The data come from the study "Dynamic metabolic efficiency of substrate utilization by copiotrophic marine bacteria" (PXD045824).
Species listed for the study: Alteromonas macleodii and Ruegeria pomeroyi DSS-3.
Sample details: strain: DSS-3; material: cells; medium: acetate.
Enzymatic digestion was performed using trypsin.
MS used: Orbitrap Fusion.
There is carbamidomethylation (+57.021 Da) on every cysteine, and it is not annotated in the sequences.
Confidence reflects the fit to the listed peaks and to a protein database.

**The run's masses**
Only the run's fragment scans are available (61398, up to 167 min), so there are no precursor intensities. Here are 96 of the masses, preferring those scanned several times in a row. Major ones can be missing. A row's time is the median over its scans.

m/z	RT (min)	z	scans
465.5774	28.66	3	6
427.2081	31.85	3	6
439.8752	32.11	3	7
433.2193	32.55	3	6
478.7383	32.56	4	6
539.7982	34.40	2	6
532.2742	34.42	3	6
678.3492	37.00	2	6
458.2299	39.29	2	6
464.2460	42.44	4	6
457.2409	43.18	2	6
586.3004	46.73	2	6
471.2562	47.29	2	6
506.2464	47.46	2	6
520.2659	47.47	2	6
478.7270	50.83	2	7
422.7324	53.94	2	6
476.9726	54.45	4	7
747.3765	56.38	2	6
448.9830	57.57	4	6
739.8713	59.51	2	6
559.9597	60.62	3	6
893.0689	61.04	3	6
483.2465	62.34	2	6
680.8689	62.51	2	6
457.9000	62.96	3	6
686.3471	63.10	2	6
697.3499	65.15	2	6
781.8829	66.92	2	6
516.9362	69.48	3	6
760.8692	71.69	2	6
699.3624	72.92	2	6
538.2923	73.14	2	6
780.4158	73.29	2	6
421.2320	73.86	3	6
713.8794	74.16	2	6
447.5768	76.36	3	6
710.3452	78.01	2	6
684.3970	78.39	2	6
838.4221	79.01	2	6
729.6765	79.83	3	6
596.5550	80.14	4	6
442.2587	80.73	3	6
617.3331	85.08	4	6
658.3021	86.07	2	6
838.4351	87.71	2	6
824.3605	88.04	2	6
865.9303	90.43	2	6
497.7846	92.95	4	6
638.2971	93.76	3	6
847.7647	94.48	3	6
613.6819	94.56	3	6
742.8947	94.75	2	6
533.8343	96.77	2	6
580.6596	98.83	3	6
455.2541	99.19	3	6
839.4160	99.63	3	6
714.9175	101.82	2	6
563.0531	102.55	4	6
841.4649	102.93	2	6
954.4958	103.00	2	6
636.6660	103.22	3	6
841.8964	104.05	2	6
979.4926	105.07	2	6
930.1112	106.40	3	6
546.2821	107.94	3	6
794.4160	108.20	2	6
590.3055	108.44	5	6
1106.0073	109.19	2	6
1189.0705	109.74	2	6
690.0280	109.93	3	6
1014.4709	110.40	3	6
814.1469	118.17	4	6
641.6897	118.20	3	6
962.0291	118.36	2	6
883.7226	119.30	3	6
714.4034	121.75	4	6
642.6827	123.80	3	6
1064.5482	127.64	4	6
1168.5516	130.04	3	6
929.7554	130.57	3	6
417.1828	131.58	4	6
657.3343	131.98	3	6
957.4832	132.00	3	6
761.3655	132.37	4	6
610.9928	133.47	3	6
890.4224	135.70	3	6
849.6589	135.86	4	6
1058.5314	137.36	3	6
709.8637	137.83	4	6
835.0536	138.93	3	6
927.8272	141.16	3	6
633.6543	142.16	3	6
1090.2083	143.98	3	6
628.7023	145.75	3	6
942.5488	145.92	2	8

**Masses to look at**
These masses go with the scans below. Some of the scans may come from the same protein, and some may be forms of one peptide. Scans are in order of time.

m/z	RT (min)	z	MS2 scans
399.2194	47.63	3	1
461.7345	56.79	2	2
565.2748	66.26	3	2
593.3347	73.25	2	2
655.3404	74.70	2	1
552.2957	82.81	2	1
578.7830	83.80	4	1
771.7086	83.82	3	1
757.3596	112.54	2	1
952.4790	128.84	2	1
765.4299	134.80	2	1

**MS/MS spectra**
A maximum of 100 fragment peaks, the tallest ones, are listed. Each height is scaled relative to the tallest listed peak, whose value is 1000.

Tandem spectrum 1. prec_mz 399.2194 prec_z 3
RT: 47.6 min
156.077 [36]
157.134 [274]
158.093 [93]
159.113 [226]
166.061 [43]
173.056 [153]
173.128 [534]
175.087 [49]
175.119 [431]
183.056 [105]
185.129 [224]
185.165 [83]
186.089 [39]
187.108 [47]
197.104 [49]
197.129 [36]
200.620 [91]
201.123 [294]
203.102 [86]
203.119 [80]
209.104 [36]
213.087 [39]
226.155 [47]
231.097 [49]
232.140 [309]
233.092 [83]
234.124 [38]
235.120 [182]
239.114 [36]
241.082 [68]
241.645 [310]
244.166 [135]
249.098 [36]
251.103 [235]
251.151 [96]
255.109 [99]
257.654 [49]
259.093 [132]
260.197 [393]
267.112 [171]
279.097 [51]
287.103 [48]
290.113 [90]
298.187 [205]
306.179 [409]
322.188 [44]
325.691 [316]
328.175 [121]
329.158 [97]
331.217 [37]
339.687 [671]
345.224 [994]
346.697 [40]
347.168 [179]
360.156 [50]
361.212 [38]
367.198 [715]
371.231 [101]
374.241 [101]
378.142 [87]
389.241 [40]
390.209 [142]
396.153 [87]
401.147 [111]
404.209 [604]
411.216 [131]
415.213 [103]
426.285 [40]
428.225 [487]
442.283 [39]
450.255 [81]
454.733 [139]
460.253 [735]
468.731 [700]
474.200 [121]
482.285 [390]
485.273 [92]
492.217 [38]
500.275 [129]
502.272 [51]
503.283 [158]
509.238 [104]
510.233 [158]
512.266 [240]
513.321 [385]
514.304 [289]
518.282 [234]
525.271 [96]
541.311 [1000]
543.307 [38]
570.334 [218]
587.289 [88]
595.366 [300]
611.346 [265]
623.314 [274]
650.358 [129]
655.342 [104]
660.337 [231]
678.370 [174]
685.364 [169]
Top candidate: DRGVLHEELK
Probability: 99%
Identified fragments: 541.311 [b5], 468.731 [b8++], 339.687 [b6++], 404.209 [b7++], 428.225 [b4], 260.197 [y2], 518.282 [y4], 678.370 [b6], 500.275 [y4-H2O], 328.175 [y5++], 655.342 [y5], 509.238 [int. LHEE], 371.231 [y3-H2O], 255.109 [b2-NH3], 329.158 [b3], 525.271 [b9++], 378.142 [int. HEE-H2O], 396.153 [int. HEE], 389.241 [y3], 426.285 [int. RGVL], 156.077 [b3-H2O++]

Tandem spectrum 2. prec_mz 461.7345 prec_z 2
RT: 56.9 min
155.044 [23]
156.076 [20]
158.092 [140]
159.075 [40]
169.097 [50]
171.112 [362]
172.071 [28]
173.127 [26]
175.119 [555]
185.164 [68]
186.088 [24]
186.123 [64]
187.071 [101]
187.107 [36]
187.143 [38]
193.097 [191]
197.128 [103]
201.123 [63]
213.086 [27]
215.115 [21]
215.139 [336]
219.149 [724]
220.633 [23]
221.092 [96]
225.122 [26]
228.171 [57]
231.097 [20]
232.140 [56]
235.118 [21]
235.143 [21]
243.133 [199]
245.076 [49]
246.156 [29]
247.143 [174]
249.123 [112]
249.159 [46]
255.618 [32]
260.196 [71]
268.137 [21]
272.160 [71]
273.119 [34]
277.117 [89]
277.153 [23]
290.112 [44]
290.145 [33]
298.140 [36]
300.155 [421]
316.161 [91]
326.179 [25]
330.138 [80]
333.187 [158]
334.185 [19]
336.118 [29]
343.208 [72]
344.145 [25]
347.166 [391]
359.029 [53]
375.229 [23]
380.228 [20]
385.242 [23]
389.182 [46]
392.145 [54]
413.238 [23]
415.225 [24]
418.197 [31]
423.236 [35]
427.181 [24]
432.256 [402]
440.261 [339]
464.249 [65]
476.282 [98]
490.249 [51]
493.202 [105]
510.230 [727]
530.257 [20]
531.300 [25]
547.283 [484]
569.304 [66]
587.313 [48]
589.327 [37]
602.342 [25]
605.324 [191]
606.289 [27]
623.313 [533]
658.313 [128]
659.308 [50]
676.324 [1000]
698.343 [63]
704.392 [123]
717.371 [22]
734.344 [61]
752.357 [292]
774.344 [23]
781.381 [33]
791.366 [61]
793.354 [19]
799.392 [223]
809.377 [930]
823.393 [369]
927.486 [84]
Top candidate: LGELYGDR
Probability: 99%
Identified fragments: 809.377 [y7], 510.230 [y4], 175.119 [y1], 623.313 [y5], 300.155 [b3], 347.166 [y3], 171.112 [b2], 752.357 [y6], 158.092 [y1-NH3], 493.202 [y4-NH3], 330.138 [y3-NH3], 272.160 [a3], 791.366 [y7-H2O], 734.344 [y6-H2O], 273.119 [y2-NH3], 290.145 [y2], 255.618 [y4++], 336.118 [int. YGD], 606.289 [y5-NH3], 385.242 [a4], 413.238 [b4]
Another precursor seems to contribute: VFEDVTGR, 2+, precursor 461.73. Ions: 232.140 [y2], 247.143 [b2], 333.187 [y3], 432.256 [y4], 547.283 [y5], 676.324 [y6], 823.393 [y7]

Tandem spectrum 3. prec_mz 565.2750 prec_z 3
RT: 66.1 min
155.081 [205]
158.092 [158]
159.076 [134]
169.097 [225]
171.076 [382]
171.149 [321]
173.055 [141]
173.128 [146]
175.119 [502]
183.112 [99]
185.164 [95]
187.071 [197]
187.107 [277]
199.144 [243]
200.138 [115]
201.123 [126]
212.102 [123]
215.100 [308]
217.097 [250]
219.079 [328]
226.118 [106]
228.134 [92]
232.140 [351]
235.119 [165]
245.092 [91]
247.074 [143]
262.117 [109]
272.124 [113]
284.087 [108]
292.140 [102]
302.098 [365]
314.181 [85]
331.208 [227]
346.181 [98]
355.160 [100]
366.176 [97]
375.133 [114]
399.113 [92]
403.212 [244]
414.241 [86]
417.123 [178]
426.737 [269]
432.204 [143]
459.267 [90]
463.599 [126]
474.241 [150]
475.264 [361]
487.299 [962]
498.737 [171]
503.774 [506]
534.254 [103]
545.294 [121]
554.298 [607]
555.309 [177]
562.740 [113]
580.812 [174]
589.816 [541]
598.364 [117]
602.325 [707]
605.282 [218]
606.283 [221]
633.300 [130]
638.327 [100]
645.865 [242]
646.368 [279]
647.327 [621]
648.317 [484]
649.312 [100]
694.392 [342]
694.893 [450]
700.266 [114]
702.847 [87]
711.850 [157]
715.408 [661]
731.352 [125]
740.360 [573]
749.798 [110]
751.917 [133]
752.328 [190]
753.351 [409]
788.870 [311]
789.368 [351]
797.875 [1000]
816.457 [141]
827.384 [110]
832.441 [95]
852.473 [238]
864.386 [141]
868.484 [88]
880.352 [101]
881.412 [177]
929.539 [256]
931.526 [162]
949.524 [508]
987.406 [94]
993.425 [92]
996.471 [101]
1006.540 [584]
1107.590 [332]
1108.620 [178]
Top candidate: [-17.0265]-QGM[+15.9949]IVVAPNHPGTMSR
Probability: 90%
Identified fragments: 175.119 [y1], 648.317 [y6], 881.412 [y8-H2O], 498.737 [y9++], 158.092 [y1-NH3], 534.254 [y10++], 996.471 [y9]

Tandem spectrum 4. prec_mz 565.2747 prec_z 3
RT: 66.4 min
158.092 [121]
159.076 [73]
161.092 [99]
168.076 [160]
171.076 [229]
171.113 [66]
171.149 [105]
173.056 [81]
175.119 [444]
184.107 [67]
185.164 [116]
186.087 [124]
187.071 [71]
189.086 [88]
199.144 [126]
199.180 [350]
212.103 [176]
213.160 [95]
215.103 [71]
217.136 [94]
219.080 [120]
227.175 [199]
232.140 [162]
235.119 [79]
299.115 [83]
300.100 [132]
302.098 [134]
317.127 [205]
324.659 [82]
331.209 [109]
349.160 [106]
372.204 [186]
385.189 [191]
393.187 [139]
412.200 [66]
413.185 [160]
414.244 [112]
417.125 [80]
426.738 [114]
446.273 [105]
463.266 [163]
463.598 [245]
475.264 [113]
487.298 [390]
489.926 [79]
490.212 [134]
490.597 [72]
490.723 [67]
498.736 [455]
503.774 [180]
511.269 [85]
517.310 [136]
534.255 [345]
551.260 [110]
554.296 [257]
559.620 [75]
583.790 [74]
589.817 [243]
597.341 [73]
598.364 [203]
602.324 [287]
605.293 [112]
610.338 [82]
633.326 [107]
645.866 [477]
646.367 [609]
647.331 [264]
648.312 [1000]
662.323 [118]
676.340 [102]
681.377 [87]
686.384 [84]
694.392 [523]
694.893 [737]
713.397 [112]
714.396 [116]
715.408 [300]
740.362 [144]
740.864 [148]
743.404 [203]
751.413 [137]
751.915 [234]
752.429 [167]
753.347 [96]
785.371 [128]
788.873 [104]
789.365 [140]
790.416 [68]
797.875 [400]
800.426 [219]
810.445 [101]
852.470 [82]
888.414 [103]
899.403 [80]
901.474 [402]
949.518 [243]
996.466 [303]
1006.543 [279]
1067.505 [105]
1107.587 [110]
Same precursor as scan 3 and at about the same time. Shared peaks include scan 3's y1, y6, y9, y9++ and y10++.
Top candidate: [-17.0265]-QGM[+15.9949]IVVAPNHPGTMSR
Probability: 99%
Identified fragments: 648.312 [y6], 498.736 [y9++], 175.119 [y1], 534.255 [y10++], 996.466 [y9], 393.187 [y3], 785.371 [y7], 158.092 [y1-NH3], 551.260 [y5], 633.326 [y12++], 1067.505 [y10], 324.659 [y6++], 899.403 [y8], 583.790 [y11++]
Another precursor seems to contribute: STNPPNLRPDLAPAAR, 3+, precursor 563.97. Ions: 189.086 [b2], 414.244 [y4], 598.364 [y6], 713.397 [y7], 810.445 [y8]

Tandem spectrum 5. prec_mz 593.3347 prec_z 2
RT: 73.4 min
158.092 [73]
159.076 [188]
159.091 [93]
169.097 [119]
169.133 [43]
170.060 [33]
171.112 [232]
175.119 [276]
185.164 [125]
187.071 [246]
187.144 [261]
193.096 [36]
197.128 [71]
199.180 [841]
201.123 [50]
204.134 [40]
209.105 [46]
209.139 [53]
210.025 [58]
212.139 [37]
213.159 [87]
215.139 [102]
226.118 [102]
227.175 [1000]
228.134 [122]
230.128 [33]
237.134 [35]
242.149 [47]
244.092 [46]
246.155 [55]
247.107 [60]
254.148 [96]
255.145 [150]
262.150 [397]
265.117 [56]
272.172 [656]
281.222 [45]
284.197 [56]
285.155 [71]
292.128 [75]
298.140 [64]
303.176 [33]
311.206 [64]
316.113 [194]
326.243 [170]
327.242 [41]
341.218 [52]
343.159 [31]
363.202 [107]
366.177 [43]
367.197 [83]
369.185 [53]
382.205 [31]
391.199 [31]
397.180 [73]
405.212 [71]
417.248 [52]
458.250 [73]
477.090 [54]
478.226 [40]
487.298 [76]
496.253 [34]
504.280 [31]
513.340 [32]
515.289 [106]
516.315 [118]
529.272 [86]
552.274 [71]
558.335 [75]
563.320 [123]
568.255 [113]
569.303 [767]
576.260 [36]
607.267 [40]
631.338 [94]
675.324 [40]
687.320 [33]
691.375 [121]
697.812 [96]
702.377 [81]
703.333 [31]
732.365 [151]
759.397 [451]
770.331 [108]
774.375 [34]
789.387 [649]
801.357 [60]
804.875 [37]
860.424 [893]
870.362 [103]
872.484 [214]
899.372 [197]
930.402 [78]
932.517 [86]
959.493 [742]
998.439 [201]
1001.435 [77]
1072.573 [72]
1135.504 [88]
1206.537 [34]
Top candidate: ILVAGYPAEPR
Probability: 99%
Identified fragments: 227.175 [b2], 860.424 [y8], 199.180 [a2], 569.303 [y5], 959.493 [y9], 272.172 [y2], 789.387 [y7], 175.119 [y1], 171.112 [int. VA], 326.243 [b3], 732.365 [y6], 255.145 [y2-NH3], 185.164 [int. LV-CO], 228.134 [int. VAG], 169.097 [int. PA], 213.159 [int. LV], 292.128 [int. AGY], 158.092 [y1-NH3], 1072.573 [y10], 285.155 [y5++], 552.274 [y5-NH3], 298.140 [int. PAE], 284.197 [int. LVA], 341.218 [int. LVAG], 391.199 [int. VAGY]

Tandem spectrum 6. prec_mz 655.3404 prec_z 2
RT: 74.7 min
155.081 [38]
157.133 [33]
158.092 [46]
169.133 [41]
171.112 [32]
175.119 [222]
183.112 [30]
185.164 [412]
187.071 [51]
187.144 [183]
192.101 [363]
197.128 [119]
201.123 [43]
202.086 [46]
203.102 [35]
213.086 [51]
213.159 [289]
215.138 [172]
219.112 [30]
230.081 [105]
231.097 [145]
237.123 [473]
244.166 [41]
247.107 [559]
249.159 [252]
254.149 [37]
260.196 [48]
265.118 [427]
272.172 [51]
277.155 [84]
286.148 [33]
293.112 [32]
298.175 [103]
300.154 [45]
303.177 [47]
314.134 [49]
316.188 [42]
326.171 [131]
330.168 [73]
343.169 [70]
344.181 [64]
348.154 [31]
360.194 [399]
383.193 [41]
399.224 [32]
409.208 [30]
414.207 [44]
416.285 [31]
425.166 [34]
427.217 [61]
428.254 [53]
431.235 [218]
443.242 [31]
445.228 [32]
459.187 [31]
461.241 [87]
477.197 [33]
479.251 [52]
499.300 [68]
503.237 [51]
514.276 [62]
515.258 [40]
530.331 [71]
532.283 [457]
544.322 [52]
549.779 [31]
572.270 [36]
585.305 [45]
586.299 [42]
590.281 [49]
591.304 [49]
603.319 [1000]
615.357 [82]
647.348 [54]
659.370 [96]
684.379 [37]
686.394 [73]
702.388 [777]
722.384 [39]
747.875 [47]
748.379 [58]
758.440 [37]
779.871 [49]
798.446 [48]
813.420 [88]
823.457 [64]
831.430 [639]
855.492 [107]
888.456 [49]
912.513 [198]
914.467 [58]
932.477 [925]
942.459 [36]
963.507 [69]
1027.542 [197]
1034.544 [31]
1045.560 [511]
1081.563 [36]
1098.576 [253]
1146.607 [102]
Top candidate: YTLTEVATAGGAR
Probability: 99%
Identified fragments: 603.319 [y7], 932.477 [y10], 702.388 [y8], 831.430 [y9], 247.107 [b2-H2O], 1045.560 [y11], 237.123 [a2], 532.283 [y6], 265.118 [b2], 360.194 [y4], 175.119 [y1], 431.235 [y5], 1027.542 [y11-H2O], 187.144 [int. TL-CO], 215.138 [int. TL], 231.097 [int. TE], 326.171 [int. LTE-H2O], 197.128 [int. TL-H2O], 298.175 [int. TLT-H2O], 1146.607 [y12], 813.420 [y9-H2O], 461.241 [b4-H2O], 330.168 [int. TEV], 343.169 [y4-NH3], 344.181 [int. LTE], 514.276 [y6-H2O], 914.467 [y10-H2O], 479.251 [b4], 213.086 [int. TE-H2O], 590.281 [b5-H2O], 303.177 [y3], 158.092 [y1-NH3], 585.305 [y7-H2O], 300.154 [int. EVA], 414.207 [y5-NH3], 586.299 [y7-NH3], 316.188 [int. TLT], 515.258 [y6-NH3], 684.379 [y8-H2O], 203.102 [int. TE-CO], 286.148 [y3-NH3], 171.112 [int. VA], 445.228 [int. TLTE]

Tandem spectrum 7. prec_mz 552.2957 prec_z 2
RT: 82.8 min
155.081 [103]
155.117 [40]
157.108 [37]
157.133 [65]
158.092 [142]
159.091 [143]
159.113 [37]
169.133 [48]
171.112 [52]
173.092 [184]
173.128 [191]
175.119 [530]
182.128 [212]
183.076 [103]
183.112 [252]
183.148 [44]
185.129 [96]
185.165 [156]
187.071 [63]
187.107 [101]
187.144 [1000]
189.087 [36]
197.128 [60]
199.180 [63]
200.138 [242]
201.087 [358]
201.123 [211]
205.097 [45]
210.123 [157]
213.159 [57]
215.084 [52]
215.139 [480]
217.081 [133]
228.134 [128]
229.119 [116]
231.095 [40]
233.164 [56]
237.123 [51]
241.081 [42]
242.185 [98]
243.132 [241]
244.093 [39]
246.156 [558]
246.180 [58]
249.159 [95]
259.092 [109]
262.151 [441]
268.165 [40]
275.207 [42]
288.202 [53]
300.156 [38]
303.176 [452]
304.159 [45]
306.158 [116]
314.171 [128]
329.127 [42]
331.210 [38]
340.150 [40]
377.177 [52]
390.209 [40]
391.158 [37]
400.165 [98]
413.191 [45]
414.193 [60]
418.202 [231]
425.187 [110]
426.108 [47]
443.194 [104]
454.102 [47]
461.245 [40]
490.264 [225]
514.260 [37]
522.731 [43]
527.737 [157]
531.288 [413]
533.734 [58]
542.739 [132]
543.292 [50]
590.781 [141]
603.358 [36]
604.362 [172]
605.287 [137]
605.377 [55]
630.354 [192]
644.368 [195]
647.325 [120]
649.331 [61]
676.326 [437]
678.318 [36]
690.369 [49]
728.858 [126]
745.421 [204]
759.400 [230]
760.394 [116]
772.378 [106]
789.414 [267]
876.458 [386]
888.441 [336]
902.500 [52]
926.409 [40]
Top candidate: QVMTLLGDAR
Probability: 99%
Identified fragments: 246.156 [y2], 175.119 [y1], 531.288 [y5], 876.458 [y8], 200.138 [a2], 418.202 [y4], 745.421 [y7], 644.368 [y6], 210.123 [b2-H2O], 158.092 [y1-NH3], 228.134 [b2], 443.194 [b4-NH3], 543.292 [parent-H2O++], 244.093 [int. GDA], 514.260 [y5-NH3], 157.108 [y1-H2O]
Another precursor seems to contribute: EALLADIDSR, 2+, precursor 551.79. Ions: 201.087 [b2], 262.151 [y2], 314.171 [b3], 377.177 [y3], 490.264 [y4], 605.287 [y5], 676.326 [y6], 789.414 [y7]

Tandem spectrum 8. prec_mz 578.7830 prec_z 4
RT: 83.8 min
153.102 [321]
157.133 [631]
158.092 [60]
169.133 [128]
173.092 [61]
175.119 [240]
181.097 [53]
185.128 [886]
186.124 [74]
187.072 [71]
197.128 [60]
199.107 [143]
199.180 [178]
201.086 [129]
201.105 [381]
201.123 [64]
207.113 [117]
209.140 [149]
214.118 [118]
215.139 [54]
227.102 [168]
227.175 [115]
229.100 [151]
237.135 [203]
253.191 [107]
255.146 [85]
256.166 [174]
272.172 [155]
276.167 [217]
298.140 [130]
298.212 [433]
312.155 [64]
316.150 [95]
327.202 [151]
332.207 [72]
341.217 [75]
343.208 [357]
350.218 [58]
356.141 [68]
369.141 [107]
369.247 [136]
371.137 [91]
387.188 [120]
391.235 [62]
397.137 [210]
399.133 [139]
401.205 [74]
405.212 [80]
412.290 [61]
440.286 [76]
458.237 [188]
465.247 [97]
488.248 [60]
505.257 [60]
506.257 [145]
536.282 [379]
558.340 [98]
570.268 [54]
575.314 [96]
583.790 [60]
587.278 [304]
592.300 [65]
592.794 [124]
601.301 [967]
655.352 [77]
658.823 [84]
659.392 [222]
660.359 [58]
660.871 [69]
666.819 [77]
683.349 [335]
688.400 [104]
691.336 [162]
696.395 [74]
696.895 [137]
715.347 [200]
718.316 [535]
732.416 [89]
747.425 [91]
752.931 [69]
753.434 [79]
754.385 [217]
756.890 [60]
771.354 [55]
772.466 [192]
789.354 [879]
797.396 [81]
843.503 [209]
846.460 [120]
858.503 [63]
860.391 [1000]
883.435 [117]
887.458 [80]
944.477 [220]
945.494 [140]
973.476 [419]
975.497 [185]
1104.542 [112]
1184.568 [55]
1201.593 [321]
Top candidate: HVIDAFAEPMPEENGQRPFK
Probability: 99%
Identified fragments: 601.301 [y10++], 536.282 [b5], 683.349 [b6], 1201.593 [y10], 754.385 [b7], 237.135 [b2], 715.347 [y12++], 975.497 [y8], 209.140 [a2], 298.140 [int. AEP], 592.794 [y10-NH3++], 846.460 [y7], 883.435 [b8], 1104.542 [y9], 465.247 [b4], 732.416 [y6], 655.352 [a6], 666.819 [y11++], 401.205 [y10+++], 332.207 [b3-H2O], 592.300 [y10-H2O++], 391.235 [y3], 488.248 [y8++], 350.218 [b3], 771.354 [y13-NH3++], 1184.568 [y10-NH3]

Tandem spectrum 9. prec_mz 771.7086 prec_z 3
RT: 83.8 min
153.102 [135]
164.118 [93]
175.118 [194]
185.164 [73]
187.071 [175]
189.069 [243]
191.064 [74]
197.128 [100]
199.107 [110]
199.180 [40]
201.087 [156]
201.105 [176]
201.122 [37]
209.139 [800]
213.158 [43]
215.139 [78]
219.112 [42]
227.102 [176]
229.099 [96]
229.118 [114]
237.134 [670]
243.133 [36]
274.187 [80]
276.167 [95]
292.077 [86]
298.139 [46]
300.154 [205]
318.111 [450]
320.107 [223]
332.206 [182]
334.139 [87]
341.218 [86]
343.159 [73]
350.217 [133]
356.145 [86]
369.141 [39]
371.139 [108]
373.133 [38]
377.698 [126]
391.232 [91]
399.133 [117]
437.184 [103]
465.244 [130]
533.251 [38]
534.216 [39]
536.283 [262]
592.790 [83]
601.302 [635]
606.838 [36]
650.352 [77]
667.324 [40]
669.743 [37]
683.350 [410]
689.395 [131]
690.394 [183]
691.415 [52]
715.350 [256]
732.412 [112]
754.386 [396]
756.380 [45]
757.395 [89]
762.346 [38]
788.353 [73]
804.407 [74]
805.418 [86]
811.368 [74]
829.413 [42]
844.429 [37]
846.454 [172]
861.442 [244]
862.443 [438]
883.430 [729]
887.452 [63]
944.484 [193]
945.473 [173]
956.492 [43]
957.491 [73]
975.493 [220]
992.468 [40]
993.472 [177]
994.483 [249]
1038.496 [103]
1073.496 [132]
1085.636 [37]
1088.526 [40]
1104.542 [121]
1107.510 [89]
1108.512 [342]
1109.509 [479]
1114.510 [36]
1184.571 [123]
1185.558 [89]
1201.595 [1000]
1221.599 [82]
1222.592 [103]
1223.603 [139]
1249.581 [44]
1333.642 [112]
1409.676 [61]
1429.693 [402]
Top candidate: HVIDAFAEPMPEENGQRPFK isolated at M+1
Probability: 99%
Identified fragments: 1201.595 [y10], 209.139 [a2], 883.430 [b8], 237.134 [b2], 601.302 [y10++], 683.350 [b6], 1429.693 [y12], 754.386 [b7], 536.283 [b5], 715.350 [y12++], 975.493 [y8], 300.154 [int. IDA], 332.206 [b3-H2O], 201.105 [int. PM-CO], 227.102 [int. EP], 187.071 [int. DA], 846.454 [y7], 201.087 [int. AE], 350.217 [b3], 465.244 [b4], 377.698 [b7++], 1184.571 [y10-NH3], 1104.542 [y9], 229.118 [int. ID], 732.412 [y6], 199.107 [int. EP-CO], 1038.496 [y18++], 229.099 [int. PM], 391.232 [y3], 334.139 [int. DAF], 356.145 [int. PEE], 592.790 [y10-NH3++], 957.491 [y8-H2O], 185.164 [int. VI-CO], 298.139 [int. AEP], 213.158 [int. VI], 219.112 [int. AF], 373.133 [int. EEN], 201.122 [int. ID-CO]

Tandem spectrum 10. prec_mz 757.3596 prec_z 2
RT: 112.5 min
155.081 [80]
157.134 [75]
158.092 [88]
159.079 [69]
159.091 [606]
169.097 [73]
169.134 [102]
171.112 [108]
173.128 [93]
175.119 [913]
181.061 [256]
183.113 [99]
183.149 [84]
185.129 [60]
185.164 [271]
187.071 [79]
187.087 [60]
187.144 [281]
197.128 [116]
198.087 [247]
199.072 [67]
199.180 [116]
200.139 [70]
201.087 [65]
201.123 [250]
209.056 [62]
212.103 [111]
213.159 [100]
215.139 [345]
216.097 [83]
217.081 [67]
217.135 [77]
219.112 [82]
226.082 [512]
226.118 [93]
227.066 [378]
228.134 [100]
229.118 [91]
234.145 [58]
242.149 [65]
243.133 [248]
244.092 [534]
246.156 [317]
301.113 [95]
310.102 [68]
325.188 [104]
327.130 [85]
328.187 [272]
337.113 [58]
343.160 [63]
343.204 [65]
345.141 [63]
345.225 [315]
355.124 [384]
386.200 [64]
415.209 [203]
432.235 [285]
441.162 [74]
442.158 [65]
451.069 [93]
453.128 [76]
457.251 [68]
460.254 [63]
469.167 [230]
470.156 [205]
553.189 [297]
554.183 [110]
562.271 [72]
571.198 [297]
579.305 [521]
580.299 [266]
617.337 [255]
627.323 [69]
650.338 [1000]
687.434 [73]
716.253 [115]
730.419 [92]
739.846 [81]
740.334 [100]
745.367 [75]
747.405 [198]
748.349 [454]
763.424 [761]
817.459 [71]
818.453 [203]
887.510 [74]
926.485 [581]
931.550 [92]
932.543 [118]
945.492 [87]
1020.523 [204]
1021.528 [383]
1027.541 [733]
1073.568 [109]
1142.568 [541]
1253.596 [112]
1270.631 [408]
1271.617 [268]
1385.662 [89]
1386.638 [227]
Top candidate: QDQDTYLAFWAR
Probability: 99%
Identified fragments: 650.338 [y5], 175.119 [y1], 763.424 [y6], 1027.541 [y8], 159.091 [imm W], 926.485 [y7], 1142.568 [y9], 244.092 [b2], 579.305 [y4], 226.082 [b2-H2O], 748.349 [parent-H2O++], 1270.631 [y10], 355.124 [b3-NH3], 227.066 [b2-NH3], 246.156 [y2], 571.198 [b5-NH3], 432.235 [y3], 469.167 [b4-H2O], 470.156 [b4-NH3], 415.209 [y3-NH3], 1253.596 [y10-NH3], 1385.662 [y11], 158.092 [y1-NH3], 327.130 [int. QDT-H2O], 216.097 [a2], 219.112 [int. AF], 157.134 [int. LA-CO], 562.271 [y4-NH3], 217.081 [int. DT], 199.072 [int. DT-H2O], 345.141 [int. QDT], 185.129 [int. LA]

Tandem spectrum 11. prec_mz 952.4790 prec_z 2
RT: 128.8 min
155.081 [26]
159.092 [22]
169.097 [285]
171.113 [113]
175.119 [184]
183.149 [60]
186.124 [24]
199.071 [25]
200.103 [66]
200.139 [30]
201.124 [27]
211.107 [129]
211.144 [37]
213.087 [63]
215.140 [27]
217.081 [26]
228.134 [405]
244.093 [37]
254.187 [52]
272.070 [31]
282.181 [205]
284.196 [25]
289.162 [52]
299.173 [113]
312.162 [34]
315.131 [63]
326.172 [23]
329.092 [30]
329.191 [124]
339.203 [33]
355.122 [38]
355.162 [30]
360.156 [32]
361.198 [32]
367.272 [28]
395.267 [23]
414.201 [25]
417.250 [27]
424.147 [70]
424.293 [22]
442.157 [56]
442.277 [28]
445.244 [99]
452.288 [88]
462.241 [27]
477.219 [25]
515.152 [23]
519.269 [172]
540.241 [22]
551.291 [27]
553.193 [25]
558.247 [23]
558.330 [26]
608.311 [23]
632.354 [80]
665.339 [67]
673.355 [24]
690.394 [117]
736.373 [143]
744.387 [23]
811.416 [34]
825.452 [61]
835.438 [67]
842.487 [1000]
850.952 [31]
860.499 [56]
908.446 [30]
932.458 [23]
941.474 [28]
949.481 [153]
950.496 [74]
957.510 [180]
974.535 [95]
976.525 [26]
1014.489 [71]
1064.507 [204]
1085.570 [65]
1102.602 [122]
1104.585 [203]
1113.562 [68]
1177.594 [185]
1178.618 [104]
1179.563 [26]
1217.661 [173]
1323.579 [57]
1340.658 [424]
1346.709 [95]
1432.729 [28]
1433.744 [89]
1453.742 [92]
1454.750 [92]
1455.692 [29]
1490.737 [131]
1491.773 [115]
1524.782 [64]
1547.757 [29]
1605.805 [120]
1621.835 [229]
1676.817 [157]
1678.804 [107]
Top candidate: VQADGSELFDPLLGTWR
Probability: 99%
Identified fragments: 842.487 [y7], 228.134 [b2], 1104.585 [y9], 175.119 [y1], 957.510 [y8], 1217.661 [y10], 519.269 [y4], 1676.817 [y15], 1490.737 [y13], 211.107 [b2-NH3], 1605.805 [y14], 171.113 [int. LG], 299.173 [b3], 1346.709 [y11], 1433.744 [y12], 632.354 [y5], 665.339 [y11-NH3++], 200.103 [int. QA], 315.131 [int. QAD], 213.087 [int. DP], 825.452 [y7-NH3], 183.149 [int. PL-CO], 244.093 [int. ADG], 211.144 [int. PL], 360.156 [int. FDP], 361.198 [y2], 200.139 [a2], 462.241 [y3], 217.081 [int. SE], 199.071 [int. SE-H2O], 414.201 [b4], 284.196 [int. LLG], 558.247 [b6], 326.172 [int. DPL], 159.092 [imm W], 540.241 [b6-H2O]

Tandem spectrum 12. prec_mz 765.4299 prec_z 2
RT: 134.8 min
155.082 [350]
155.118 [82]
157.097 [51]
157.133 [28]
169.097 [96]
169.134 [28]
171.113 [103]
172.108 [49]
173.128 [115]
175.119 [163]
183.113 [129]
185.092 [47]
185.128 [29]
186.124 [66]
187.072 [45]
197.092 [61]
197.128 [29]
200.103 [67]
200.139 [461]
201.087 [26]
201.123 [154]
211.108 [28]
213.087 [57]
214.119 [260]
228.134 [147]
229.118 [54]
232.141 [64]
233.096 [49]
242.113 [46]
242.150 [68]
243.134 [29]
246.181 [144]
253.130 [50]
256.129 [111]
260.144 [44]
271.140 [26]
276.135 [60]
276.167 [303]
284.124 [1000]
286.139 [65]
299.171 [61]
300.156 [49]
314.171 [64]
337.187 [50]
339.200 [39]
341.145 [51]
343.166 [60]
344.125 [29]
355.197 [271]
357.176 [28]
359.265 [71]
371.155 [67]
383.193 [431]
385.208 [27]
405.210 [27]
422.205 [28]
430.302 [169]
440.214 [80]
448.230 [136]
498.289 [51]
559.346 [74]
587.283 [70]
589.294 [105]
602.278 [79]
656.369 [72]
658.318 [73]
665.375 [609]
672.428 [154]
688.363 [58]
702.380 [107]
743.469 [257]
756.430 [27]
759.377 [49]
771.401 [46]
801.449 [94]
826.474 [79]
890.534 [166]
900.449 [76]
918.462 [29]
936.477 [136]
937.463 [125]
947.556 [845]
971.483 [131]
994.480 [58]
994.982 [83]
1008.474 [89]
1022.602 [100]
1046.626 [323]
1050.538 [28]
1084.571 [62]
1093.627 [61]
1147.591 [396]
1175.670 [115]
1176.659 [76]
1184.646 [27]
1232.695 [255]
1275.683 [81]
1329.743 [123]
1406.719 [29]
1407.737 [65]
Top candidate: LSPGEVGFALEALVK
Probability: 99%
Identified fragments: 284.124 [int. PGE], 947.556 [y9], 665.375 [y13++], 383.193 [int. PGEV], 1046.626 [y10], 355.197 [b4], 743.469 [y7], 1232.695 [y12], 430.302 [y4], 890.534 [y8], 201.123 [b2], 672.428 [y6], 246.181 [y2], 183.113 [b2-H2O], 1329.743 [y13], 173.128 [a2], 1175.670 [y11], 440.214 [int. PGEVG], 559.346 [y5], 656.369 [y13-H2O++], 359.265 [y3], 587.283 [int. PGEVGF], 371.155 [int. SPGE], 286.139 [int. GEV], 314.171 [int. ALE], 276.135 [int. GFA], 337.187 [b4-H2O], 242.113 [int. SPG], 756.430 [parent-H2O++], 385.208 [int. ALEA]
Another precursor seems to contribute: NIETMVAQMKPLGFGLDWSR, 3+, precursor 765.05. Ions: 175.119 [y1], 228.134 [b2], 357.176 [b3], 448.230 [y3], 1050.538 [y9], 1147.591 [y10], 1275.683 [y11], 1406.719 [y12]

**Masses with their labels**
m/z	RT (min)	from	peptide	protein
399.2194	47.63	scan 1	DRGVLHEELK	Dienelactone hydrolase (Q5LW35)
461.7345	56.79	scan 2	LGELYGDR	Serine protease, subtilase family (Q5LL24)
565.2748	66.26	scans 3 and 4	[-17.0265]-QGM[+15.9949]IVVAPNHPGTMSR	Dienelactone hydrolase (Q5LW35)
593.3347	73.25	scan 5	ILVAGYPAEPR	Serine protease, subtilase family (Q5LL24)
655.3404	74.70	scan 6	YTLTEVATAGGAR	Serine protease, subtilase family (Q5LL24)
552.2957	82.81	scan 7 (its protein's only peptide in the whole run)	QVMTLLGDAR	Transcriptional regulator, LysR family (Q5LKQ5) (rests on one peptide)
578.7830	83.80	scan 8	HVIDAFAEPMPEENGQRPFK	Serine protease, subtilase family (Q5LL24)
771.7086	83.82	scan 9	HVIDAFAEPMPEENGQRPFK isolated at M+1	Serine protease, subtilase family (Q5LL24)
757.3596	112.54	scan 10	QDQDTYLAFWAR	Serine protease, subtilase family (Q5LL24)
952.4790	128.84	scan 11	VQADGSELFDPLLGTWR	Serine protease, subtilase family (Q5LL24)
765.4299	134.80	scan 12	LSPGEVGFALEALVK	Serine protease, subtilase family (Q5LL24)

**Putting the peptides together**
- Scans 1, 3 and 4: 2 peptides of Dienelactone hydrolase (SPO0508, Q5LW35). These scans cover residues 118-133 and 331-340 of its 357 residues.
- Scans 2, 5, 6, 8, 9, 10, 11 and 12: 7 peptides of Serine protease, subtilase family (SPOA0205, Q5LL24). These scans cover residues 610-624, 633-649, 697-716, 736-748, 793-803 and 812-831 of its 921 residues.